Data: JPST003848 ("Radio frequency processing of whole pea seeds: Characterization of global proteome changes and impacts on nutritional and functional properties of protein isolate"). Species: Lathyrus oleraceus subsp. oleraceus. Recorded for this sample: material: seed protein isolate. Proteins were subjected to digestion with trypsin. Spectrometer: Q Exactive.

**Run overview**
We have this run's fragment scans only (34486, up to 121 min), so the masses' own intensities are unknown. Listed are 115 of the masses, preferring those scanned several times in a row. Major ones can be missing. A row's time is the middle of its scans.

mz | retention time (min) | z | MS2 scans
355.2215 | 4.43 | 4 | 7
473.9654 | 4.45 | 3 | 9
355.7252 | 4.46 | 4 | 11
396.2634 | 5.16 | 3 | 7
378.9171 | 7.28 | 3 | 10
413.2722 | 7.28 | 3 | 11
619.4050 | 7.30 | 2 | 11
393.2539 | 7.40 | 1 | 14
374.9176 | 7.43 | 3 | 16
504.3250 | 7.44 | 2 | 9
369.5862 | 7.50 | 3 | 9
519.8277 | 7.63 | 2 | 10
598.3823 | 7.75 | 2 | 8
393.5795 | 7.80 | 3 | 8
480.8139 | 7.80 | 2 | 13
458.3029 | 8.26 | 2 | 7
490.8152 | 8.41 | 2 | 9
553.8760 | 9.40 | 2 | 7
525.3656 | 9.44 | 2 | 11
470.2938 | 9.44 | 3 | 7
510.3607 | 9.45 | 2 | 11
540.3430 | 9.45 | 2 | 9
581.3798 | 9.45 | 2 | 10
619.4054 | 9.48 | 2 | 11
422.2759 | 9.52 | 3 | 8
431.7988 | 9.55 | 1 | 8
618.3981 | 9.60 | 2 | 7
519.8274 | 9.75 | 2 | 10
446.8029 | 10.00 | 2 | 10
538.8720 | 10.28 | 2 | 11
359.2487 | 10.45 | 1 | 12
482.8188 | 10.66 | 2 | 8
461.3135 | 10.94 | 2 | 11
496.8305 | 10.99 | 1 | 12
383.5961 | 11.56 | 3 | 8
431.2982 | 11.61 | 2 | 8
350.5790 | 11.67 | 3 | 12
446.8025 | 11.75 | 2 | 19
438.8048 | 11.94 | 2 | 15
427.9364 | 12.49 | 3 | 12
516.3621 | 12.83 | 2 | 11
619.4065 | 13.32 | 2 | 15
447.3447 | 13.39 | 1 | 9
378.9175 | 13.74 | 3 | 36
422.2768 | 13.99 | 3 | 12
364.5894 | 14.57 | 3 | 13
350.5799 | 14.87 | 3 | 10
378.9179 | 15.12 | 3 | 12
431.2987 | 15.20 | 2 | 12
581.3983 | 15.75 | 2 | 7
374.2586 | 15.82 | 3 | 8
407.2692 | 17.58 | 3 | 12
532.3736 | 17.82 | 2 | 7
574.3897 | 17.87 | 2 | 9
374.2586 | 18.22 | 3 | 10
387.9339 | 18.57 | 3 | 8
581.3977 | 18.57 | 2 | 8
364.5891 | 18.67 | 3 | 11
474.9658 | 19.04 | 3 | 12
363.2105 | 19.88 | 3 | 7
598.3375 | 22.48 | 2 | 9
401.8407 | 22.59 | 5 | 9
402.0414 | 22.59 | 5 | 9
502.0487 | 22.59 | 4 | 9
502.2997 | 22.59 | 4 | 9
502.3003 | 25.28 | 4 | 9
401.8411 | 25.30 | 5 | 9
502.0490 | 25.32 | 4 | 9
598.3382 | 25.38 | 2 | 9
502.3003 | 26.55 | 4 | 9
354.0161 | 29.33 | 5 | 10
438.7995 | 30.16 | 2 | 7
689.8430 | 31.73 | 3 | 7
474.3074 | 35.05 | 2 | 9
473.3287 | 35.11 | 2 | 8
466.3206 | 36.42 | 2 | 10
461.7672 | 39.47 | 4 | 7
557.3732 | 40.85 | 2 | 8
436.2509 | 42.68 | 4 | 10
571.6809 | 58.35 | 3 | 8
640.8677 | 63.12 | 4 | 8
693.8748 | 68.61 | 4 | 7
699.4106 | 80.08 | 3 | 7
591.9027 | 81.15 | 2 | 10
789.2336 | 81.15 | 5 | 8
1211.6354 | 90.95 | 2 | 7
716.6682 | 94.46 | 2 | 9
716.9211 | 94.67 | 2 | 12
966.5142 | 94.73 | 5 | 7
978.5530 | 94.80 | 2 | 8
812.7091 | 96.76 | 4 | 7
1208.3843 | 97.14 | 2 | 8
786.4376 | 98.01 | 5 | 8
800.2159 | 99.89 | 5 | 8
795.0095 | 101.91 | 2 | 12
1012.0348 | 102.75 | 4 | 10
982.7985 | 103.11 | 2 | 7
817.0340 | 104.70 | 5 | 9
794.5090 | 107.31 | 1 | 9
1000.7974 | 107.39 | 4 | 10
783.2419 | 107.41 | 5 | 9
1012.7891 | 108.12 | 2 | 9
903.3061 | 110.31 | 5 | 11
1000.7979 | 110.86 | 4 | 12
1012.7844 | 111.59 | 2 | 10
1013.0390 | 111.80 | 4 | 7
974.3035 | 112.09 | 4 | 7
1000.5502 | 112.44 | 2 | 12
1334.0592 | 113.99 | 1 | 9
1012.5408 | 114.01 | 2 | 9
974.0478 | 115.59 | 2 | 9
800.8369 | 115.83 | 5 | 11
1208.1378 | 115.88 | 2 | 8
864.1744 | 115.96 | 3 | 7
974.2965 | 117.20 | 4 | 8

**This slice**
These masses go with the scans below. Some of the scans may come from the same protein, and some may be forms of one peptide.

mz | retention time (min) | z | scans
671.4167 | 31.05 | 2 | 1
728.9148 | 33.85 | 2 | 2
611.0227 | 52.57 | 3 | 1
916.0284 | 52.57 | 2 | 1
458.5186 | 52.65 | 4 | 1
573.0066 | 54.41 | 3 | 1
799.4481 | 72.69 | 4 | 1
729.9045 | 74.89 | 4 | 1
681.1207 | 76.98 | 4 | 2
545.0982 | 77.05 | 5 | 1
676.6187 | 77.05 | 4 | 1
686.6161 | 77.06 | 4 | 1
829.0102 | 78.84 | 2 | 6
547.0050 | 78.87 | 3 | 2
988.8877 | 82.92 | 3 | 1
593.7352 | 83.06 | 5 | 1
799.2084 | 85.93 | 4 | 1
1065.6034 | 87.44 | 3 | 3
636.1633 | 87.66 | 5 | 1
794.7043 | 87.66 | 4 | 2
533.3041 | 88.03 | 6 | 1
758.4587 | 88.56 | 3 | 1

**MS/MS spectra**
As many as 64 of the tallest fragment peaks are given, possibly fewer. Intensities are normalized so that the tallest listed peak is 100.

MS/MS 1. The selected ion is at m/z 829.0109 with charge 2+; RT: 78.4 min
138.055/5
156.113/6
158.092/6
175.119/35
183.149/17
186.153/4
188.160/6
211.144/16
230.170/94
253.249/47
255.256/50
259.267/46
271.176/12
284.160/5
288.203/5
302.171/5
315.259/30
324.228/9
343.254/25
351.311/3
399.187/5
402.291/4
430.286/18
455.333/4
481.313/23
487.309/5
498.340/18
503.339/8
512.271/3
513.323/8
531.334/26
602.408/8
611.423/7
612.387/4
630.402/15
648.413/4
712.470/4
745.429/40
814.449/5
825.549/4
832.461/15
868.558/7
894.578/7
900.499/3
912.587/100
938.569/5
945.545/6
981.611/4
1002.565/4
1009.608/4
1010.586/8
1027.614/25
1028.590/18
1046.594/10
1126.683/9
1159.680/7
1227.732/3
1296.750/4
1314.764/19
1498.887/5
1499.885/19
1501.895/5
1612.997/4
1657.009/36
Proposed peptide: [TMT6plex]-ISTVN[Deamidated]SLTLPILR - 99%
Assignments: y1-NH3 = 158.092, y1 = 175.119, int. LP-CO = 183.149, int. LP = 211.144, intact tag = 230.170, y2-NH3 = 271.176, int. SLT-H2O = 284.160, y2 = 288.203, int. SLT = 302.171, a1 = 315.259, int. LPI = 324.228, b1 = 343.254, a2 = 402.291, b2 = 430.286, y4-NH3 = 481.313, y4 = 498.340, a3 = 503.339, b3-H2O = 513.323, b3 = 531.334, a4 = 602.408, y5 = 611.423, b4-H2O = 612.387, b4 = 630.402, y6 = 712.470, b5 = 745.429, b6-H2O = 814.449, y7 = 825.549, b6 = 832.461, y8-H2O = 894.578, y8 = 912.587, b7 = 945.545, y9-H2O = 1009.608, y9-NH3 = 1010.586, y9 = 1027.614, b8-H2O = 1028.590, b8 = 1046.594, y10 = 1126.683, b9 = 1159.680, y11 = 1227.732, y12-H2O = 1296.750, y12 = 1314.764, prec = 1657.009

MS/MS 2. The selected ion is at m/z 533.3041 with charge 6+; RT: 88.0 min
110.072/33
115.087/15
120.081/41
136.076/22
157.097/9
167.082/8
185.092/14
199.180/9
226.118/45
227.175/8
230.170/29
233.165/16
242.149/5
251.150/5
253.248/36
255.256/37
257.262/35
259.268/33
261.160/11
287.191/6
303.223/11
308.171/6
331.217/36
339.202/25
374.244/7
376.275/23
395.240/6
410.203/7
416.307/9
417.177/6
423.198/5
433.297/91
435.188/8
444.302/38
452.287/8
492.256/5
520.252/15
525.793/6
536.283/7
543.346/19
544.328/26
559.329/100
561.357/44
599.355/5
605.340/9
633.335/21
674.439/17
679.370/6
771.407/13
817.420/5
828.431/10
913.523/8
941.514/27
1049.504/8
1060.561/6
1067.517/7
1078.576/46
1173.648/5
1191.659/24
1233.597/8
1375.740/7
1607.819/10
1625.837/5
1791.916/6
Proposed peptide: [TMT6plex]-TIDPN[Deamidated]GLHLPSYSPSPQLIFIIQGK[TMT6plex] - 98%
Assignments: immonium H = 110.072, immonium F = 120.081, immonium Y = 136.076, int. PS-CO = 157.097, int. PS-H2O = 167.082, int. PS = 185.092, int. LI-CO = 199.180, int. PQ = 226.118, int. LI = 227.175, intact tag = 230.170, int. IF-CO = 233.165, int. QL = 242.149, int. LH = 251.150, int. IF = 261.160, a1 = 303.223, int. GLH = 308.171, b1 = 331.217, int. PQL = 339.202, int. LIF = 374.244, y1 = 376.275, int. PSPQ = 410.203, a2 = 416.307, int. N[Deamidated]GLH = 423.198, y2 = 433.297, int. PSYS = 435.188, b2 = 444.302, int. PQLI = 452.287, int. PN[Deamidated]GLH = 520.252, y3-H2O = 543.346, y3-NH3 = 544.328, b3 = 559.329, y3 = 561.357, int. PQLIF = 599.355, int. PN[Deamidated]GLHL = 633.335, y4 = 674.439, b11-H2O²⁺ = 679.370, b5 = 771.407, b6 = 828.431, a7 = 913.523, b7 = 941.514, b8-H2O = 1060.561, b8 = 1078.576, b9-H2O = 1173.648, b9 = 1191.659, b11 = 1375.740, b13-H2O = 1607.819, b13 = 1625.837, b15-H2O = 1791.916

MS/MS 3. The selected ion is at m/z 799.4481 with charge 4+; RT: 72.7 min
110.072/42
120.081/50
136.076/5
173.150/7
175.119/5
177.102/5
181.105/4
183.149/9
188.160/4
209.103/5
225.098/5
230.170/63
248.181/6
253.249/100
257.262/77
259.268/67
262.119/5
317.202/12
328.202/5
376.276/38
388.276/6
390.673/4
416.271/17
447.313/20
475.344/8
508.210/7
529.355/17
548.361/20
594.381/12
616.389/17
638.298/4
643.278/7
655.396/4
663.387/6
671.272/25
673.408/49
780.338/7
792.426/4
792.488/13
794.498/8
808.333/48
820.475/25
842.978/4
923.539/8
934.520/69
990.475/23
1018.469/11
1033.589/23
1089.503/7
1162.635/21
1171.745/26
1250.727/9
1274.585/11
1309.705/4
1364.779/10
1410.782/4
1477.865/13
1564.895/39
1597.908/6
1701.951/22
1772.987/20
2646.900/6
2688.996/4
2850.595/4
Proposed peptide: [TMT6plex]-SVLSGFNVEFLAHSLNTK[TMT6plex]EDTAK[TMT6plex] - 99%
Assignments: immonium H = 110.072, immonium F = 120.081, int. AH = 209.103, int. HS = 225.098, intact tag = 230.170, int. FN = 262.119, b1 = 317.202, y1 = 376.276, a2 = 388.276, b2 = 416.271, y2 = 447.313, b3 = 529.355, y3 = 548.361, b4 = 616.389, b5-H2O = 655.396, y4 = 663.387, b5 = 673.408, y5 = 792.426, b6 = 820.475, b7 = 934.520, b8 = 1033.589, b9 = 1162.635, y7 = 1250.727, b10 = 1309.705, y8 = 1364.779, y9 = 1477.865, y10 = 1564.895, y11 = 1701.951, y12 = 1772.987

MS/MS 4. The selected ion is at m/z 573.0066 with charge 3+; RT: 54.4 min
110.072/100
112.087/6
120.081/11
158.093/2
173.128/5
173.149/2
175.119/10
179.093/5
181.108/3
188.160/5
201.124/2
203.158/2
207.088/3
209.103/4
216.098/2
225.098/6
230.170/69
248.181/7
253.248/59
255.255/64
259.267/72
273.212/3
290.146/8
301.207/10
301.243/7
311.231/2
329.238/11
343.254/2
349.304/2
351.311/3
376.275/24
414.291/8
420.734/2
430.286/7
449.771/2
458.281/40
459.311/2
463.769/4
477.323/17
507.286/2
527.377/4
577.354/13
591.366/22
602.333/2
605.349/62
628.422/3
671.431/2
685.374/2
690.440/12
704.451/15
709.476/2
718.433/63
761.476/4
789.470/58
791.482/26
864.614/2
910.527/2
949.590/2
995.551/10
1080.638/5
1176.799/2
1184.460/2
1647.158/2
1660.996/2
Proposed peptide: [TMT6plex]-VEFLAHSLNTK[TMT6plex] - 99%
Assignments: immonium H = 110.072, immonium F = 120.081, int. SL-CO = 173.128, int. AH-CO = 181.108, int. SL = 201.124, int. HS-H2O = 207.088, int. AH = 209.103, int. NT = 216.098, int. HS = 225.098, intact tag = 230.170, a1 = 301.243, b1 = 329.238, y1 = 376.275, a2 = 430.286, b2 = 458.281, y2-H2O = 459.311, b6²⁺ = 463.769, y2 = 477.323, b7²⁺ = 507.286, a3 = 577.354, y3 = 591.366, b3 = 605.349, a4 = 690.440, y4 = 704.451, b4 = 718.433, a5 = 761.476, b5 = 789.470, y5 = 791.482, y6-H2O = 910.527, b7-H2O = 995.551

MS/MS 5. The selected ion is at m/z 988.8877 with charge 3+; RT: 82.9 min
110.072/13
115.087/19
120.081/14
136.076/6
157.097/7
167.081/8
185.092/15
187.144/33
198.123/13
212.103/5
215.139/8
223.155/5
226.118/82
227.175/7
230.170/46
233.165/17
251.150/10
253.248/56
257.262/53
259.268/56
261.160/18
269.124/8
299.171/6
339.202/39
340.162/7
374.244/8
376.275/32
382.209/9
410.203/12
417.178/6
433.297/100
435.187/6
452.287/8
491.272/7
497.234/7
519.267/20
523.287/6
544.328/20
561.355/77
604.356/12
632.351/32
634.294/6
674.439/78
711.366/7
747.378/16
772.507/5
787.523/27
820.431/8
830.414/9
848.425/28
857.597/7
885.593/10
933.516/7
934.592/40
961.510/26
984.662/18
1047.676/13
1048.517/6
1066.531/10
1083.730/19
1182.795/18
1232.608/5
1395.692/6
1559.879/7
Against scan 2, the neutral mass is about 230.14 Da lighter. Recurring here: that scan's y1, y2, y3 and y4. Moved by the same mass: that scan's b7 to 711.366, b8 to 848.425, b9 to 961.510, b13 to 1395.692.
Proposed peptide: TIDPNGLHLPSYSPSPQLIFIIQGK[TMT6plex] - 99%
Assignments: immonium H = 110.072, immonium F = 120.081, immonium Y = 136.076, int. PS-CO = 157.097, int. PS-H2O = 167.081, int. PS = 185.092, a2 = 187.144, int. PQ-CO = 198.123, int. PN = 212.103, b2 = 215.139, int. LH-CO = 223.155, int. PQ = 226.118, int. LI = 227.175, intact tag = 230.170, int. IF-CO = 233.165, int. LH = 251.150, int. IF = 261.160, int. PNG = 269.124, int. IQG = 299.171, int. PQL = 339.202, int. LIF = 374.244, y1 = 376.275, int. PNGL = 382.209, int. PSPQ = 410.203, y2 = 433.297, int. PSYS = 435.187, int. PQLI = 452.287, int. PNGLH = 519.267, int. PSPQL = 523.287, y3-NH3 = 544.328, y3 = 561.355, int. PNGLHL = 632.351, y4 = 674.439, b7 = 711.366, y5 = 787.523, a8 = 820.431, b8-H2O = 830.414, b8 = 848.425, a9 = 933.516, y6 = 934.592, b9 = 961.510, y7 = 1047.676, b13 = 1395.692

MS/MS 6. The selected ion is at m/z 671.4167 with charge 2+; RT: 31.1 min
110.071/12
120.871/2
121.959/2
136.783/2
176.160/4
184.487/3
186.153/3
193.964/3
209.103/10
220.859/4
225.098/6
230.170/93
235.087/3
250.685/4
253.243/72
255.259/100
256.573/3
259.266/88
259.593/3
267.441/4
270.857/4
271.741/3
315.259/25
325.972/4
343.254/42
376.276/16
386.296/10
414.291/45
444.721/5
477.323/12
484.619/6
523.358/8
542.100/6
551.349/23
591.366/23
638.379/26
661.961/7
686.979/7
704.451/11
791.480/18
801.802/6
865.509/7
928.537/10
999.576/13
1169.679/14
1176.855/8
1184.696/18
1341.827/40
Against scan 4, the neutral mass is about 375.18 Da lighter. Recurring here: scan 4's y1, y2, y3, y4 and y5. Shifted by that mass: scan 4's b4 to 343.254 (b1 here), b5 to 414.291 (b2 here).
Proposed peptide: [TMT6plex]-LAHSLNTK[TMT6plex] - 99%
Assignments: immonium H = 110.071, intact tag = 230.170, a1 = 315.259, b1 = 343.254, y1 = 376.276, a2 = 386.296, b2 = 414.291, y2 = 477.323, a3 = 523.358, b3 = 551.349, y3 = 591.366, b4 = 638.379, y4 = 704.451, y5 = 791.480, b6 = 865.509, y6 = 928.537, y7 = 999.576, prec = 1341.827

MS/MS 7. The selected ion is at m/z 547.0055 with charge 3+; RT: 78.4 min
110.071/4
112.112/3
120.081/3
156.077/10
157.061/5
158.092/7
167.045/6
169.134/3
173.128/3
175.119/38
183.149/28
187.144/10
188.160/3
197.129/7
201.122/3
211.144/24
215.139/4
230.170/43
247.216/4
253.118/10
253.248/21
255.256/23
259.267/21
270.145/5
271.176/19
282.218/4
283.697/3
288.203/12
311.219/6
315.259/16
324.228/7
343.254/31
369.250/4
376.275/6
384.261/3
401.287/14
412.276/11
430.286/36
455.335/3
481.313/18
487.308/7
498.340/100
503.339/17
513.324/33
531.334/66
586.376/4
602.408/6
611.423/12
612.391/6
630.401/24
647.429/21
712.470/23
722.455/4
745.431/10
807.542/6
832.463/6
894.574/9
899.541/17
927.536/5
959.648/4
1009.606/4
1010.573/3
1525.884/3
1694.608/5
Compared with scan 1, the neutral mass is about 18.01 Da lighter. The peaks in common include scan 1's b2, b3, b4, y1, y2, y4, y5 and y6. Moved by the same mass: that scan's b7 to 927.536, y9 to 1009.606.
Proposed peptide: [TMT6plex]-ISTVN[Ammonia-loss]SLTLPILR - 75%
Assignments: y1-NH3 = 158.092, int. TV-CO = 173.128, y1 = 175.119, int. LP-CO = 183.149, int. LT-CO = 187.144, int. LT-H2O = 197.129, int. TV = 201.122, int. LP = 211.144, int. LT = 215.139, intact tag = 230.170, y2-NH3 = 271.176, y2 = 288.203, a1 = 315.259, int. LPI = 324.228, b1 = 343.254, y3-NH3 = 384.261, y3 = 401.287, b2-H2O = 412.276, b2 = 430.286, y4-NH3 = 481.313, y4 = 498.340, a3 = 503.339, b3-H2O = 513.324, b3 = 531.334, a4 = 602.408, y5 = 611.423, b4-H2O = 612.391, b4 = 630.401, y6 = 712.470, y7-H2O = 807.542, y8-H2O = 894.574, a7 = 899.541, b7 = 927.536, y9 = 1009.606, b8-H2O = 1010.573

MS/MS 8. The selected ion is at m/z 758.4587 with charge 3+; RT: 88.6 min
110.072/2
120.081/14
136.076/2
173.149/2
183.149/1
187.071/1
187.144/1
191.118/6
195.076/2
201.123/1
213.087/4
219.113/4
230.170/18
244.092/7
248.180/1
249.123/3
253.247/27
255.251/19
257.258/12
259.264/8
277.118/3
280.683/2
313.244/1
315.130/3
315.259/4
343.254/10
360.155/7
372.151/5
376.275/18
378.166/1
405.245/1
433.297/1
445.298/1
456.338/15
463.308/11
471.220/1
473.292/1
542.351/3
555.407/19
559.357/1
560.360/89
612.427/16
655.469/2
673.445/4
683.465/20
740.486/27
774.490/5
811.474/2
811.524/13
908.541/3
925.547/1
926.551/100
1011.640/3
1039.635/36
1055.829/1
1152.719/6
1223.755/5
Proposed peptide: [TMT6plex]-ILVGAGADLIAFETIPSK[TMT6plex] - 99%
Assignments: immonium F = 120.081, int. AD = 187.071, int. AF-CO = 191.118, int. AF = 219.113, intact tag = 230.170, int. GAD = 244.092, int. FE-CO = 249.123, int. FE = 277.118, y3²⁺ = 280.683, int. AGAD = 315.130, a1 = 315.259, b1 = 343.254, int. FET-H2O = 360.155, y1 = 376.275, int. FET = 378.166, y2-H2O = 445.298, b2 = 456.338, y2 = 463.308, y3-H2O = 542.351, b3 = 555.407, y3 = 560.360, b4 = 612.427, a5 = 655.469, y4 = 673.445, b5 = 683.465, b6 = 740.486, y5 = 774.490, b7 = 811.524, b8-H2O = 908.541, b8 = 926.551, a9 = 1011.640, b9 = 1039.635, b10 = 1152.719, b11 = 1223.755

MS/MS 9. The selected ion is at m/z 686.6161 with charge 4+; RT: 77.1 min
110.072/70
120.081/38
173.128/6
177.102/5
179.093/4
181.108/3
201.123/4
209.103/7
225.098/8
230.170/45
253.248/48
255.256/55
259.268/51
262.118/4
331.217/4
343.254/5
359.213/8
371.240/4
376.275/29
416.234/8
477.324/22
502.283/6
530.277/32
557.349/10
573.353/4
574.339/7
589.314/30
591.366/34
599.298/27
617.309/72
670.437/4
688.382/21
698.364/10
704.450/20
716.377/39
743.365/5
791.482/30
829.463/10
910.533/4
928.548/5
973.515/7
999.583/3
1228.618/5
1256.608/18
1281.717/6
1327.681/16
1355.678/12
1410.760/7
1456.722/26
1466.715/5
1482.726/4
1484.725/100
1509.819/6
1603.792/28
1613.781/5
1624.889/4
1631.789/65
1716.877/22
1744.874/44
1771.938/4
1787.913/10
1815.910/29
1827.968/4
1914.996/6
Against scan 4, the neutral mass is about 1026.44 Da heavier. Shared peaks include scan 4's y1, y2, y3, y4 and y5. Moved by the same mass: that scan's b2 to 1484.725 (b12 here), b3 to 1631.789 (b13 here), b4 to 1744.874 (b14 here), b5 to 1815.910 (b15 here).
Proposed peptide: [TMT6plex]-EGNSVLSGFNVEFLAHSLNTK[TMT6plex] with a sodium ion in place of a proton (+21.982 Da) (unlocalised) - 90%
Assignments: immonium H = 110.072, immonium F = 120.081, int. LS-CO = 173.128, int. AH-CO = 181.108, int. LS = 201.123, int. AH = 209.103, int. HS = 225.098, intact tag = 230.170, int. FN = 262.118, a1 = 331.217, b1 = 359.213, y1 = 376.275, b2 = 416.234, y2 = 477.324, a3 = 502.283, b3 = 530.277, y3-H2O = 573.353, y3-NH3 = 574.339, a4 = 589.314, y3 = 591.366, b4-H2O = 599.298, b4 = 617.309, a5 = 688.382, b5-H2O = 698.364, y4 = 704.450, b5 = 716.377, y5 = 791.482, b6 = 829.463, y6-H2O = 910.533, y6 = 928.548, b8 = 973.515, y7 = 999.583, y10 = 1410.760, a12 = 1456.722, b12-H2O = 1466.715, b12 = 1484.725, y11 = 1509.819, a13 = 1603.792, b13-H2O = 1613.781, b13 = 1631.789, a14 = 1716.877, b14 = 1744.874, a15 = 1787.913, b15 = 1815.910, y14 = 1827.968, y15 = 1914.996

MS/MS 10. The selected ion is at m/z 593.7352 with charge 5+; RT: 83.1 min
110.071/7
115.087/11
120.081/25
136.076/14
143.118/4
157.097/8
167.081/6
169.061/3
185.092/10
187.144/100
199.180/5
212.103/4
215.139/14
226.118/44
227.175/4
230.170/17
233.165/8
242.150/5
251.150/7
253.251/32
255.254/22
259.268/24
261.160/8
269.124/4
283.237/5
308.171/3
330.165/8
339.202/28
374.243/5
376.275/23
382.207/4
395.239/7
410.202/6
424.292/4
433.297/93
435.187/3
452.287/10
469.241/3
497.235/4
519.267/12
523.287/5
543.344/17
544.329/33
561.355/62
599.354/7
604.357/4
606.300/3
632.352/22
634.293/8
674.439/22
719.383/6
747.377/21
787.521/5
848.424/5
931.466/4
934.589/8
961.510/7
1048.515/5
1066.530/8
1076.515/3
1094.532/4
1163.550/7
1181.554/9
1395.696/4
Same neutral mass as scan 5, at another charge and at about the same time. Shared peaks include that scan's b9, b13, y1, y2, y3, y4, y5 and y6.
Proposed peptide: TIDPNGLHLPSYSPSPQLIFIIQGK[TMT6plex] - 90%
Assignments: immonium H = 110.071, immonium F = 120.081, immonium Y = 136.076, int. PS-CO = 157.097, int. PS-H2O = 167.081, int. PS = 185.092, a2 = 187.144, int. LI-CO = 199.180, int. PN = 212.103, b2 = 215.139, int. PQ = 226.118, int. LI = 227.175, intact tag = 230.170, int. IF-CO = 233.165, int. QL = 242.150, int. LH = 251.150, int. IF = 261.160, int. PNG = 269.124, int. GLH = 308.171, b3 = 330.165, int. PQL = 339.202, int. LIF = 374.243, y1 = 376.275, int. PNGL = 382.207, int. PSPQ = 410.202, y2 = 433.297, int. PSYS = 435.187, int. PQLI = 452.287, int. PNGLH = 519.267, int. PSPQL = 523.287, y3-H2O = 543.344, y3-NH3 = 544.329, y3 = 561.355, int. PQLIF = 599.354, int. PNGLHL = 632.352, y4 = 674.439, y5 = 787.521, b8 = 848.424, y6 = 934.589, b9 = 961.510, b13 = 1395.696

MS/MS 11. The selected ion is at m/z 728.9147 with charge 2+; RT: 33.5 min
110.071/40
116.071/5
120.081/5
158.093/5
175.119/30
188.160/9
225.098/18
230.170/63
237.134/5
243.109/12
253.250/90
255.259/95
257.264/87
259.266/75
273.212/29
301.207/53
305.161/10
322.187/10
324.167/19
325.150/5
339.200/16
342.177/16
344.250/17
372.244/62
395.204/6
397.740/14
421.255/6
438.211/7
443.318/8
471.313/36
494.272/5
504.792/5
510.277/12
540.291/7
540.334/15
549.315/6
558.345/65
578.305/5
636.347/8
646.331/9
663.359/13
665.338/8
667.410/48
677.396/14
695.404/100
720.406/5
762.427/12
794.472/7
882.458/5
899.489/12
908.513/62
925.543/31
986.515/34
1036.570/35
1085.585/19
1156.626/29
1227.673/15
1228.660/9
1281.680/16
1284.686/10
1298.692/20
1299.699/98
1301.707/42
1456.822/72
Proposed peptide: [TMT6plex]-AAVSHVNQVFR - 99%
Assignments: immonium H = 110.071, immonium F = 120.081, y1-NH3 = 158.093, y1 = 175.119, int. SH = 225.098, intact tag = 230.170, int. HV = 237.134, int. NQ = 243.109, a1 = 273.212, b1 = 301.207, y2-NH3 = 305.161, y2 = 322.187, int. VSH = 324.167, b5-H2O²⁺ = 339.200, int. VNQ = 342.177, a2 = 344.250, b2 = 372.244, int. AVSH = 395.204, b6²⁺ = 397.740, y3 = 421.255, int. SHVN = 438.211, a3 = 443.318, b3 = 471.313, b8-NH3²⁺ = 510.277, b4-H2O = 540.334, y4 = 549.315, b4 = 558.345, y5-NH3 = 646.331, y5 = 663.359, a5 = 667.410, b5-H2O = 677.396, b5 = 695.404, prec-NH3²⁺ = 720.406, y6 = 762.427, b6 = 794.472, y7-NH3 = 882.458, y7 = 899.489, b7 = 908.513, y8 = 986.515, b8 = 1036.570, y9 = 1085.585, y10 = 1156.626, prec = 1456.822

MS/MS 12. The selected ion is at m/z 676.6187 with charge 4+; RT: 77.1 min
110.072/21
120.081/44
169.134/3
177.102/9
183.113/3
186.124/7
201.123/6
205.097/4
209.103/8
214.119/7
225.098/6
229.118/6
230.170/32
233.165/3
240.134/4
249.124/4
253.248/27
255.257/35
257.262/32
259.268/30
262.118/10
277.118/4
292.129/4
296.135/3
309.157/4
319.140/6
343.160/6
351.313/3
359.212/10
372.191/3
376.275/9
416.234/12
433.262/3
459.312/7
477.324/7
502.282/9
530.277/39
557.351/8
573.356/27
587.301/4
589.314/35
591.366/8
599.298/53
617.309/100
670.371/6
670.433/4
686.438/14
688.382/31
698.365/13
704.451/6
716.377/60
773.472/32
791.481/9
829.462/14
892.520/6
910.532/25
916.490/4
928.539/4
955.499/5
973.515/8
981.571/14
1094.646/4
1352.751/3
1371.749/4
Proposed peptide: unidentified

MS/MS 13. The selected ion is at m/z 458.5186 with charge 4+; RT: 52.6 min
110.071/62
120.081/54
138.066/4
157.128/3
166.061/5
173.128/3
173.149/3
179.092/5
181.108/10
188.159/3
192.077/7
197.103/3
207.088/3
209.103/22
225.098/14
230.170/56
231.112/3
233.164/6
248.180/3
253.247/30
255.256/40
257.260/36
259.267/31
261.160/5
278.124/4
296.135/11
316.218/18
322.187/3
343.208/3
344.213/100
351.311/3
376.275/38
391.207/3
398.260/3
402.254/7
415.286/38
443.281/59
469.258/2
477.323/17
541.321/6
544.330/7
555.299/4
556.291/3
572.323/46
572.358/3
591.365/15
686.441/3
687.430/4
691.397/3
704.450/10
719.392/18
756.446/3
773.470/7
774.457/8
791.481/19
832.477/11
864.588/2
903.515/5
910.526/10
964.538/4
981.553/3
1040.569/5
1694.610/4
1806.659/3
Compared with scan 4, this peptide measures about 114.05 Da heavier. Shared peaks include scan 4's y1, y2, y3, y4 and y5. Moved by the same mass: scan 4's b1 to 443.281 (b2 here), b2 to 572.323 (b3 here), b3 to 719.392 (b4 here), b4 to 832.477 (b5 here), b5 to 903.515 (b6 here).
Proposed peptide: [TMT6plex]-NVEFLAHSLNTK[TMT6plex] - 99%
Assignments: immonium H = 110.071, immonium F = 120.081, int. AH-CO = 181.108, int. HS-CO = 197.103, int. HS-H2O = 207.088, int. AH = 209.103, int. HS = 225.098, intact tag = 230.170, int. FL-CO = 233.164, int. FL = 261.160, int. AHS-H2O = 278.124, int. AHS = 296.135, a1 = 316.218, int. LAH = 322.187, b1 = 344.213, y1 = 376.275, a2 = 415.286, b2 = 443.281, int. FLAH = 469.258, y2 = 477.323, a3 = 544.330, b3-NH3 = 555.299, b3 = 572.323, y3 = 591.365, y4-H2O = 686.441, a4 = 691.397, y4 = 704.450, b4 = 719.392, y5-H2O = 773.470, y5-NH3 = 774.457, y5 = 791.481, b5 = 832.477, b6 = 903.515, y6-H2O = 910.526, b7 = 1040.569

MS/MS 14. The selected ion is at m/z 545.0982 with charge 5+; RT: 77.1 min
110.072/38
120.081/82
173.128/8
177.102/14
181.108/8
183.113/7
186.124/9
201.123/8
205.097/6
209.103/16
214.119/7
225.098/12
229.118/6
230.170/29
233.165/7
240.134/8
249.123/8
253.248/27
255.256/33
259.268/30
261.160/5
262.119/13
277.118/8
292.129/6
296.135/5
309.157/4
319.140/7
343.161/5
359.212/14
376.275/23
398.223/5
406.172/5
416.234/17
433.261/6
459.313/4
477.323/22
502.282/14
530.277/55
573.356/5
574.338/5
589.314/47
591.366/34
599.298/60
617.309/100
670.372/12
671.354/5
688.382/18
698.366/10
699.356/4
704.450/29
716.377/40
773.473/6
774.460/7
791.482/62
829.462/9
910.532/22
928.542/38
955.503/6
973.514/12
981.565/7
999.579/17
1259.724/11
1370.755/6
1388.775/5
Compared with scan 9, the neutral mass is about 21.98 Da lighter. Shared peaks include that scan's b8, y1, y2, y3, y4, y5, y6 and y7. Moved by the same mass: scan 9's y10 to 1388.775.
Proposed peptide: [TMT6plex]-EGNSVLSGFNVEFLAHSLNTK[TMT6plex] - 99%
Assignments: immonium H = 110.072, immonium F = 120.081, int. LS-CO = 173.128, int. GF-CO = 177.102, int. AH-CO = 181.108, int. LS-H2O = 183.113, int. NV-CO = 186.124, int. LS = 201.123, int. GF = 205.097, int. AH = 209.103, int. NV = 214.119, int. HS = 225.098, int. VE = 229.118, intact tag = 230.170, int. FL-CO = 233.165, int. EF-CO = 249.123, int. FL = 261.160, int. FN = 262.119, int. EF = 277.118, int. SGF = 292.129, int. AHS = 296.135, int. GFN = 319.140, int. NVE = 343.161, b1 = 359.212, y1 = 376.275, b2-H2O = 398.223, int. SGFN = 406.172, b2 = 416.234, y2-H2O = 459.313, y2 = 477.323, a3 = 502.282, b3 = 530.277, y3-H2O = 573.356, y3-NH3 = 574.338, a4 = 589.314, y3 = 591.366, b4-H2O = 599.298, b4 = 617.309, a5 = 688.382, b5-H2O = 698.366, b5-NH3 = 699.356, y4 = 704.450, b5 = 716.377, y5-H2O = 773.473, y5-NH3 = 774.460, y5 = 791.482, b6 = 829.462, y6-H2O = 910.532, y6 = 928.542, b8-H2O = 955.503, b8 = 973.514, y7-H2O = 981.565, y7 = 999.579, y9 = 1259.724, y10-H2O = 1370.755, y10 = 1388.775

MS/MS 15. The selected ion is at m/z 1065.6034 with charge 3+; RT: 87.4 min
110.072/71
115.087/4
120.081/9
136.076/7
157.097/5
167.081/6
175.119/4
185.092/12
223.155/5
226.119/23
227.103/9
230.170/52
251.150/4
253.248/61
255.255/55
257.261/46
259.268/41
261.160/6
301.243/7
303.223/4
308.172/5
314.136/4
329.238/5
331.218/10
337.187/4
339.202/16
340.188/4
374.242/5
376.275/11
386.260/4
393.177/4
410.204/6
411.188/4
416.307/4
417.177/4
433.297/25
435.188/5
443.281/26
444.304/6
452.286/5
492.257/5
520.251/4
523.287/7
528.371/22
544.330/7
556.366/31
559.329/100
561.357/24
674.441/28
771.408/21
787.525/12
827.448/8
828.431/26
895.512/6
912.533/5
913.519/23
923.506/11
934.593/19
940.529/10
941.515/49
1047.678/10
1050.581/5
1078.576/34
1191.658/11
The same neutral mass as scan 2, in a different charge state. Shared peaks include that scan's b6, b7, b8, b9, y1, y2, y3 and y4.
Proposed peptide: [TMT6plex]-TIDPN[Deamidated]GLHLPSYSPSPQLIFIIQGK[TMT6plex] - 98%
Assignments: immonium H = 110.072, immonium F = 120.081, immonium Y = 136.076, int. PS-CO = 157.097, int. PS-H2O = 167.081, int. PS = 185.092, int. LH-CO = 223.155, int. PQ = 226.119, intact tag = 230.170, int. LH = 251.150, int. IF = 261.160, a1 = 303.223, int. GLH = 308.172, b1 = 331.218, int. PQL = 339.202, int. LIF = 374.242, y1 = 376.275, int. PSPQ = 410.204, a2 = 416.307, y2 = 433.297, int. PSYS = 435.188, b2 = 444.304, int. PQLI = 452.286, int. PN[Deamidated]GLH = 520.251, int. PSPQL = 523.287, y3-NH3 = 544.330, b3 = 559.329, y3 = 561.357, y4 = 674.441, b5 = 771.408, y5 = 787.525, b6 = 828.431, a7 = 913.519, b7-H2O = 923.506, y6 = 934.593, b7 = 941.515, y7 = 1047.678, a8 = 1050.581, b8 = 1078.576, b9 = 1191.658

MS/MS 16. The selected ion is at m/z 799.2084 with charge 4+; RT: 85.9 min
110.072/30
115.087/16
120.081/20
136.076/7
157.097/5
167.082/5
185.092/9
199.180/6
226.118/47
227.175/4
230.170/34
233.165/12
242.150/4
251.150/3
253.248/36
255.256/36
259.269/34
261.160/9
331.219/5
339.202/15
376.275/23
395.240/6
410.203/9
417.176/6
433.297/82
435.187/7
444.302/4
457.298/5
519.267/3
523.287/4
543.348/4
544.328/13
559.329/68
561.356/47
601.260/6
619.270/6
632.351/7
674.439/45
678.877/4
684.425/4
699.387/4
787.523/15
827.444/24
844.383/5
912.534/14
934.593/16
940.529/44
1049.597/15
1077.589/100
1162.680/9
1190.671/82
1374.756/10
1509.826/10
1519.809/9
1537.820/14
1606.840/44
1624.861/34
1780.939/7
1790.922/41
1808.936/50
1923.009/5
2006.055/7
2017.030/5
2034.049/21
Compared with scan 5, this peptide measures about 229.16 Da heavier. Shared peaks include scan 5's y1, y2, y3, y4, y5 and y6. Shifted by that mass: that scan's b2 to 444.302, b7 to 940.529, b8 to 1077.589, b9 to 1190.671, b13 to 1624.861.
Proposed peptide: [TMT6plex]-TIDPNGLHLPSYSPSPQLIFIIQGK[TMT6plex] - 99%
Assignments: immonium H = 110.072, immonium F = 120.081, immonium Y = 136.076, int. PS-CO = 157.097, int. PS-H2O = 167.082, int. PS = 185.092, int. LI-CO = 199.180, int. PQ = 226.118, int. LI = 227.175, intact tag = 230.170, int. IF-CO = 233.165, int. QL = 242.150, int. LH = 251.150, int. IF = 261.160, b1 = 331.219, int. PQL = 339.202, y1 = 376.275, int. PSPQ = 410.203, y2 = 433.297, int. PSYS = 435.187, b2 = 444.302, int. PNGLH = 519.267, int. PSPQL = 523.287, y3-H2O = 543.348, y3-NH3 = 544.328, b3 = 559.329, y3 = 561.356, int. PSYSPS = 619.270, int. PNGLHL = 632.351, y4 = 674.439, b11-H2O²⁺ = 678.877, y5 = 787.523, b6 = 827.444, a7 = 912.534, y6 = 934.593, b7 = 940.529, a8 = 1049.597, b8 = 1077.589, a9 = 1162.680, b9 = 1190.671, b11 = 1374.756, a12 = 1509.826, b12-H2O = 1519.809, b12 = 1537.820, b13-H2O = 1606.840, b13 = 1624.861, a15 = 1780.939, b15-H2O = 1790.922, b15 = 1808.936, a17 = 2006.055, b17-NH3 = 2017.030, b17 = 2034.049

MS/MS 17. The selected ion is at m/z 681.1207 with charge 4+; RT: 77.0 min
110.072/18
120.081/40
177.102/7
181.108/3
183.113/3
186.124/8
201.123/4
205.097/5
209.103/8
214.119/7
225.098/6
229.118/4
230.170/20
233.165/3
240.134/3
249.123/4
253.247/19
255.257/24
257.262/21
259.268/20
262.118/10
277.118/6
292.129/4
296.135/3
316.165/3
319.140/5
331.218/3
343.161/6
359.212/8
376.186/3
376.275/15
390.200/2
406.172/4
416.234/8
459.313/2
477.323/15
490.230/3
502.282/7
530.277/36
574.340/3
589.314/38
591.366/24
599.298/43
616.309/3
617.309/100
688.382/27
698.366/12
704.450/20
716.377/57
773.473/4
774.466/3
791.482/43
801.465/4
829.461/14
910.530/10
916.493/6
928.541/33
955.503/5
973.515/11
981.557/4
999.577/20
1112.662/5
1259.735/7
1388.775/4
Same neutral mass as scan 14, at another charge and at about the same time. Recurring here: that scan's y2, y3, y4, y5, y6, y7, y9 and y10.
Proposed peptide: [TMT6plex]-EGNSVLSGFNVEFLAHSLNTK[TMT6plex] - 99%
Assignments: immonium H = 110.072, immonium F = 120.081, int. GF-CO = 177.102, int. AH-CO = 181.108, int. LS-H2O = 183.113, int. NV-CO = 186.124, int. LS = 201.123, int. GF = 205.097, int. AH = 209.103, int. NV = 214.119, int. HS = 225.098, int. VE = 229.118, intact tag = 230.170, int. EF-CO = 249.123, int. FN = 262.118, int. EF = 277.118, int. SGF = 292.129, int. AHS = 296.135, int. GFN = 319.140, a1 = 331.218, int. NVE = 343.161, b1 = 359.212, int. VEF = 376.186, y1 = 376.275, int. EFL = 390.200, int. SGFN = 406.172, b2 = 416.234, y2-H2O = 459.313, y2 = 477.323, int. FNVE = 490.230, a3 = 502.282, b3 = 530.277, y3-NH3 = 574.340, a4 = 589.314, y3 = 591.366, b4-H2O = 599.298, b4 = 617.309, a5 = 688.382, b5-H2O = 698.366, y4 = 704.450, b5 = 716.377, y5-H2O = 773.473, y5 = 791.482, a6 = 801.465, b6 = 829.461, y6-H2O = 910.530, b7 = 916.493, y6 = 928.541, b8-H2O = 955.503, b8 = 973.515, y7 = 999.577, y8 = 1112.662, y9 = 1259.735, y10 = 1388.775

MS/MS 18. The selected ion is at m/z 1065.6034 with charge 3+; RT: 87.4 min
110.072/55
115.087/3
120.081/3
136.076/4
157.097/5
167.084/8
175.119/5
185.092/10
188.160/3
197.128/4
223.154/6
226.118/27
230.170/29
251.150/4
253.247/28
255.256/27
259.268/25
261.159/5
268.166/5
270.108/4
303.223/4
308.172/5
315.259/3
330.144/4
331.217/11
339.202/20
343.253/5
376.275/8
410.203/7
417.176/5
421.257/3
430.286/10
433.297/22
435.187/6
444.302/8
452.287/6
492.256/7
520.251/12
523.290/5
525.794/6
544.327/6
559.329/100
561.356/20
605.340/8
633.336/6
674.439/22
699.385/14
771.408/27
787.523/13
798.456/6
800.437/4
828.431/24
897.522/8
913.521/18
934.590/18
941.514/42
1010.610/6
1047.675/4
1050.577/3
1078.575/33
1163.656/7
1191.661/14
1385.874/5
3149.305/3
The same precursor as scan 15 and at about the same time. Recurring here: that scan's b9, y1, y2, y3, y4, y5, y6 and y7.
Proposed peptide: [TMT6plex]-TIDPN[Deamidated]GLHLPSYSPSPQLIFIIQGK[TMT6plex] - 98%
Assignments: immonium H = 110.072, immonium F = 120.081, immonium Y = 136.076, int. PS-CO = 157.097, int. PS = 185.092, int. LH-CO = 223.154, int. PQ = 226.118, intact tag = 230.170, int. LH = 251.150, int. IF = 261.159, int. PN[Deamidated]G = 270.108, a1 = 303.223, int. GLH = 308.172, b1 = 331.217, int. PQL = 339.202, y1 = 376.275, int. PSPQ = 410.203, int. GLHL = 421.257, y2 = 433.297, int. PSYS = 435.187, b2 = 444.302, int. PQLI = 452.287, int. PN[Deamidated]GLH = 520.251, int. PSPQL = 523.290, y3-NH3 = 544.327, b3 = 559.329, y3 = 561.356, int. PN[Deamidated]GLHL = 633.336, y4 = 674.439, b5 = 771.408, y5 = 787.523, a6 = 800.437, b6 = 828.431, a7 = 913.521, y6 = 934.590, b7 = 941.514, y7 = 1047.675, a8 = 1050.577, b8 = 1078.575, a9 = 1163.656, b9 = 1191.661, y10 = 1385.874

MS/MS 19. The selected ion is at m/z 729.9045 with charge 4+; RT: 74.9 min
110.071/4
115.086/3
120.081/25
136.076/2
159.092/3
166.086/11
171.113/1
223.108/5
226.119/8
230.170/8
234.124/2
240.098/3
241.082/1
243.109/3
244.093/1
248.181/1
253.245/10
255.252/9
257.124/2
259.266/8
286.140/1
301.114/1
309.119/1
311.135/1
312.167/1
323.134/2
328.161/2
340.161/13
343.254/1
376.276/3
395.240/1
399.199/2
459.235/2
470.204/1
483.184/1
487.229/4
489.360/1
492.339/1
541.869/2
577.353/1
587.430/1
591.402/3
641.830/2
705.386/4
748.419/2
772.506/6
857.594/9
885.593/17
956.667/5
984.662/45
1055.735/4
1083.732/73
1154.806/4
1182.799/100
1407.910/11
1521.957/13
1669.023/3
Proposed peptide: [TMT6plex]-K[TMT6plex]GQLVVVPQNFVVAQQAGNEEGF - 99%
Assignments: immonium F = 120.081, y1 = 166.086, int. VA = 171.113, y2 = 223.108, int. PQ = 226.119, intact tag = 230.170, int. QN = 243.109, int. NE = 244.093, int. QQ = 257.124, int. GNE = 301.114, int. AQQ = 328.161, int. PQN = 340.161, int. AQQA = 399.199, int. PQNF = 487.229, b1 = 587.430, b3 = 772.506, a4 = 857.594, b4 = 885.593, a5 = 956.667, b5 = 984.662, a6 = 1055.735, b6 = 1083.732, a7 = 1154.806, b7 = 1182.799, b9 = 1407.910, b10 = 1521.957, b11 = 1669.023

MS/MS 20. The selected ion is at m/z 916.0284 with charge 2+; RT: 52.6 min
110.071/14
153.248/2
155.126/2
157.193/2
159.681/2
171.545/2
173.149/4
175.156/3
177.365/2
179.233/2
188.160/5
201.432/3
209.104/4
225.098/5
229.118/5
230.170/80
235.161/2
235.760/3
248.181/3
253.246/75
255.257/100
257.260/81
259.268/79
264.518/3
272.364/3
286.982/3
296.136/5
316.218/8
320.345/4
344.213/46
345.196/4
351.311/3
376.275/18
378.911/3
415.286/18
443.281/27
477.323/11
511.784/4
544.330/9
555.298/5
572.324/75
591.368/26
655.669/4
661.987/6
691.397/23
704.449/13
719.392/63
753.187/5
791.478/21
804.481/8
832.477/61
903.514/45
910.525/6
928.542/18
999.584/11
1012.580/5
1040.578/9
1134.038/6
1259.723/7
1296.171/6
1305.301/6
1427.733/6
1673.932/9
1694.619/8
The same neutral mass as scan 13, at another charge and at about the same time. The peaks in common include scan 13's b5, b6, b7, y1, y2, y3, y4 and y5.
Proposed peptide: [TMT6plex]-NVEFLAHSLNTK[TMT6plex] - 99%
Assignments: immonium H = 110.071, int. AH = 209.104, int. HS = 225.098, int. VE = 229.118, intact tag = 230.170, int. AHS = 296.136, a1 = 316.218, b1 = 344.213, y1 = 376.275, a2 = 415.286, b2 = 443.281, y2 = 477.323, b7-H2O²⁺ = 511.784, a3 = 544.330, b3-NH3 = 555.298, b3 = 572.324, y3 = 591.368, a4 = 691.397, y4 = 704.449, b4 = 719.392, y5 = 791.478, a5 = 804.481, b5 = 832.477, b6 = 903.514, y6-H2O = 910.525, y6 = 928.542, y7 = 999.584, a7 = 1012.580, b7 = 1040.578, y9 = 1259.723

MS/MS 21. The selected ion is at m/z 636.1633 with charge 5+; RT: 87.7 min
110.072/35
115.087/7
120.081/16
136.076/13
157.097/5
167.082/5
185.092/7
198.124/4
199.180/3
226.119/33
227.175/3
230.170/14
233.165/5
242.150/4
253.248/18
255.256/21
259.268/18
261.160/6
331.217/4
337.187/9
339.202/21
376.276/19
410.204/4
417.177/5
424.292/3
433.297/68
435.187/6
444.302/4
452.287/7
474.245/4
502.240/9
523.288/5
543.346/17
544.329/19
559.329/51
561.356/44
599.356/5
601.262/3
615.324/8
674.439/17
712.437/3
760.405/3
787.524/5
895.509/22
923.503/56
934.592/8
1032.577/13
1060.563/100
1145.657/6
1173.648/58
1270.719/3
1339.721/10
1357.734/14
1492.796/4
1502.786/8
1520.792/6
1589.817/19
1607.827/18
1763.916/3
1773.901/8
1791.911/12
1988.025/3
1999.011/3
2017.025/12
Compared with scan 16, the neutral mass is about 17.02 Da lighter. Shared peaks include that scan's b2, b3, y1, y2, y3, y4, y5 and y6. Shifted by that mass: that scan's b7 to 923.503, b8 to 1060.563, b9 to 1173.648, b11 to 1357.734, b12 to 1520.792.
Proposed peptide: [TMT6plex]-TIDPN[Ammonia-loss]GLHLPSYSPSPQLIFIIQGK[TMT6plex] - 70%
Assignments: immonium H = 110.072, immonium F = 120.081, immonium Y = 136.076, int. PS-CO = 157.097, int. PS-H2O = 167.082, int. PS = 185.092, int. PQ-CO = 198.124, int. LI-CO = 199.180, int. PQ = 226.119, int. LI = 227.175, intact tag = 230.170, int. IF-CO = 233.165, int. QL = 242.150, int. IF = 261.160, b1 = 331.217, int. PQL = 339.202, y1 = 376.276, int. PSPQ = 410.204, y2 = 433.297, int. PSYS = 435.187, b2 = 444.302, int. PQLI = 452.287, int. PN[Ammonia-loss]GLH = 502.240, int. PSPQL = 523.288, y3-H2O = 543.346, y3-NH3 = 544.329, b3 = 559.329, y3 = 561.356, int. PQLIF = 599.356, int. PN[Ammonia-loss]GLHL = 615.324, y4 = 674.439, int. PQLIFI = 712.437, y5 = 787.524, a7 = 895.509, b7 = 923.503, y6 = 934.592, b8 = 1060.563, a9 = 1145.657, b9 = 1173.648, b11-H2O = 1339.721, b11 = 1357.734, a12 = 1492.796, b12-H2O = 1502.786, b12 = 1520.792, b13-H2O = 1589.817, b13 = 1607.827, a15 = 1763.916, b15-H2O = 1773.901, b15 = 1791.911, b17-H2O = 1999.011, b17 = 2017.025

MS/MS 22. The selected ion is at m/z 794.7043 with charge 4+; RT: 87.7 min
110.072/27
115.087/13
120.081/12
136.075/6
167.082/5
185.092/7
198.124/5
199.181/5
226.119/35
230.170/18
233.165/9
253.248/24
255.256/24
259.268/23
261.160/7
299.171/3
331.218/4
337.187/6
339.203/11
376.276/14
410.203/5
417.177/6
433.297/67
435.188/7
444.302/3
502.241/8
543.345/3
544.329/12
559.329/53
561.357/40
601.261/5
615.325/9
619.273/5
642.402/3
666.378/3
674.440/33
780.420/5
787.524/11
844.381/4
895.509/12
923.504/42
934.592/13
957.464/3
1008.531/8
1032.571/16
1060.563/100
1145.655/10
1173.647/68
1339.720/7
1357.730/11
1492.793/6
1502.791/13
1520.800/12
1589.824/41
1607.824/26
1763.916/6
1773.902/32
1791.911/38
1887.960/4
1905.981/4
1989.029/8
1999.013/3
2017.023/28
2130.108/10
Proposed peptide: [TMT6plex]-TIDPNGLHLPSYSPS[Dehydrated]PQLIFIIQGK[TMT6plex] - 20%; [TMT6plex]-TIDPNGLHLPS[Dehydrated]YSPSPQLIFIIQGK[TMT6plex] - 10%; [TMT6plex]-TIDPNGLHLPSYS[Dehydrated]PSPQLIFIIQGK[TMT6plex] - 10%
Too few site-determining ions to place the modification firmly.
Assignments, assuming the first: immonium H = 110.072, immonium F = 120.081, immonium Y = 136.075, int. PS[Dehydrated] = 167.082, int. PS = 185.092, int. PQ-CO = 198.124, int. PQ = 226.119, intact tag = 230.170, int. IF-CO = 233.165, int. IF = 261.160, int. IQG = 299.171, b1 = 331.218, int. PQL = 339.203, y1 = 376.276, int. YSPS[Dehydrated] = 417.177, y2 = 433.297, int. PSYS = 435.188, b2 = 444.302, y3-H2O = 543.345, y3-NH3 = 544.329, b3 = 559.329, y3 = 561.357, int. PSYSPS[Dehydrated] = 601.261, y4 = 674.440, y5 = 787.524, b7-NH3 = 923.504, y6 = 934.592, b17²⁺ = 1008.531, b8-NH3 = 1060.563, b9-NH3 = 1173.647, b11-NH3 = 1357.730, b12-NH3 = 1520.800, b13-NH3 = 1607.824, b15-NH3 = 1773.902, b17-NH3 = 1999.013

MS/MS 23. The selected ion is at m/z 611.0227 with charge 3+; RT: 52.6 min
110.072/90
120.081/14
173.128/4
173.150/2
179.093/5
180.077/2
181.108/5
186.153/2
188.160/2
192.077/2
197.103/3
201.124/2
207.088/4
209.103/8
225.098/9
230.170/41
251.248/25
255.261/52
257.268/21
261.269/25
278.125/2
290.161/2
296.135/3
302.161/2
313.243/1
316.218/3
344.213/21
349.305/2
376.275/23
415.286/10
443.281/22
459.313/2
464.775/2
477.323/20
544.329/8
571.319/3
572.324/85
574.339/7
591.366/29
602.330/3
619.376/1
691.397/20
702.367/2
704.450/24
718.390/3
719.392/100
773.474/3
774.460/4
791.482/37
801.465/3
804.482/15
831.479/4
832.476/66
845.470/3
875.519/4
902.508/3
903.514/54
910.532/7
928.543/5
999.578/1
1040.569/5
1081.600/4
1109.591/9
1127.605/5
Same neutral mass as scan 13, at another charge and at about the same time. Shared peaks include scan 13's b5, b6, b7, y1, y2, y3, y4 and y5.
Proposed peptide: [TMT6plex]-NVEFLAHSLNTK[TMT6plex] - 99%
Assignments: immonium H = 110.072, immonium F = 120.081, int. SL-CO = 173.128, int. AH-CO = 181.108, int. HS-CO = 197.103, int. SL = 201.124, int. HS-H2O = 207.088, int. AH = 209.103, int. HS = 225.098, intact tag = 230.170, int. AHS-H2O = 278.125, int. AHS = 296.135, a1 = 316.218, b1 = 344.213, y1 = 376.275, a2 = 415.286, b2 = 443.281, y2-H2O = 459.313, y6²⁺ = 464.775, y2 = 477.323, a3 = 544.329, b3 = 572.324, y3-NH3 = 574.339, y3 = 591.366, a4 = 691.397, b4-NH3 = 702.367, y4 = 704.450, b4 = 719.392, y5-H2O = 773.474, y5-NH3 = 774.460, y5 = 791.482, a5 = 804.482, b5 = 832.476, a6 = 875.519, b6 = 903.514, y6-H2O = 910.532, y6 = 928.543, y7 = 999.578, b7 = 1040.569, b8-H2O = 1109.591, b8 = 1127.605

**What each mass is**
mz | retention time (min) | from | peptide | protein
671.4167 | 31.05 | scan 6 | [TMT6plex]-LAHSLNTK[TMT6plex] | Cupin type-1 domain-containing protein (A0A9D4W9W0)
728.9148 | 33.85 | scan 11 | [TMT6plex]-AAVSHVNQVFR | Cupin type-1 domain-containing protein (A0A9D4W9W0)
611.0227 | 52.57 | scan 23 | [TMT6plex]-NVEFLAHSLNTK[TMT6plex] | Cupin type-1 domain-containing protein (A0A9D4W9W0)
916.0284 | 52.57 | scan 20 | [TMT6plex]-NVEFLAHSLNTK[TMT6plex] | Cupin type-1 domain-containing protein (A0A9D4W9W0)
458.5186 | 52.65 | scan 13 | [TMT6plex]-NVEFLAHSLNTK[TMT6plex] | Cupin type-1 domain-containing protein (A0A9D4W9W0)
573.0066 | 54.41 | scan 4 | [TMT6plex]-VEFLAHSLNTK[TMT6plex] | Cupin type-1 domain-containing protein (A0A9D4W9W0)
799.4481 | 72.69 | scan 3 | [TMT6plex]-SVLSGFNVEFLAHSLNTK[TMT6plex]EDTAK[TMT6plex] | Cupin type-1 domain-containing protein (A0A9D4W9W0)
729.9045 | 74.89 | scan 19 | [TMT6plex]-K[TMT6plex]GQLVVVPQNFVVAQQAGNEEGF | Cupin type-1 domain-containing protein (A0A9D4W9W0)
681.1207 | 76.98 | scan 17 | [TMT6plex]-EGNSVLSGFNVEFLAHSLNTK[TMT6plex] | Cupin type-1 domain-containing protein (A0A9D4W9W0)
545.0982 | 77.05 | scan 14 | [TMT6plex]-EGNSVLSGFNVEFLAHSLNTK[TMT6plex] | Cupin type-1 domain-containing protein (A0A9D4W9W0)
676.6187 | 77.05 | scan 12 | unlabelled | -
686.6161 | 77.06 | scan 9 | [TMT6plex]-EGNSVLSGFNVEFLAHSLNTK[TMT6plex] + a sodium ion in place of a proton (+21.982 Da) (site open) | Cupin type-1 domain-containing protein (A0A9D4W9W0)
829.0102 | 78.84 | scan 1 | [TMT6plex]-ISTVN[Deamidated]SLTLPILR | Cupin type-1 domain-containing protein (A0A9D4W9W0)
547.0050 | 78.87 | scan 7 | [TMT6plex]-ISTVN[Ammonia-loss]SLTLPILR (uncertain) | Cupin type-1 domain-containing protein (A0A9D4W9W0), if the peptide is right
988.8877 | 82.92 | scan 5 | TIDPNGLHLPSYSPSPQLIFIIQGK[TMT6plex] | Cupin type-1 domain-containing protein (A0A9D4W9W0)
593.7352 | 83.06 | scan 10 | TIDPNGLHLPSYSPSPQLIFIIQGK[TMT6plex] | Cupin type-1 domain-containing protein (A0A9D4W9W0)
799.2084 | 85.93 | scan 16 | [TMT6plex]-TIDPNGLHLPSYSPSPQLIFIIQGK[TMT6plex] | Cupin type-1 domain-containing protein (A0A9D4W9W0)
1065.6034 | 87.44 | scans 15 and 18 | [TMT6plex]-TIDPN[Deamidated]GLHLPSYSPSPQLIFIIQGK[TMT6plex] | Cupin type-1 domain-containing protein (A0A9D4W9W0)
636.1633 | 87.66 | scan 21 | [TMT6plex]-TIDPN[Ammonia-loss]GLHLPSYSPSPQLIFIIQGK[TMT6plex] (uncertain) | Cupin type-1 domain-containing protein (A0A9D4W9W0), if the peptide is right
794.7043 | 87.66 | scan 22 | [TMT6plex]-TIDPNGLHLPSYSPS[Dehydrated]PQLIFIIQGK[TMT6plex] (only a guess) | Cupin type-1 domain-containing protein (A0A9D4W9W0), if the peptide is right
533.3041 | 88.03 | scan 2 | [TMT6plex]-TIDPN[Deamidated]GLHLPSYSPSPQLIFIIQGK[TMT6plex] | Cupin type-1 domain-containing protein (A0A9D4W9W0)
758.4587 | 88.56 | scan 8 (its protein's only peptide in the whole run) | [TMT6plex]-ILVGAGADLIAFETIPSK[TMT6plex] | Catalyzes methyl transfer from S-methylmethionine (SMM) to adenosyl-L-homocysteine (AdoMet) (A0A9D4WH87) (rests on one peptide)

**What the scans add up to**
- Scans 1, 2, 3, 4, 5, 6, 9, 10, 11, 13, 14, 15, 16, 17, 18, 19, 20 and 23: 9 peptides of Cupin type-1 domain-containing protein (KIW84_063801, A0A9D4W9W0). These scans cover residues 75-99, 228-253, 420-432, 487-509 and 520-530 of its 566 residues. Scans 7, 21 and 22 may belong here too.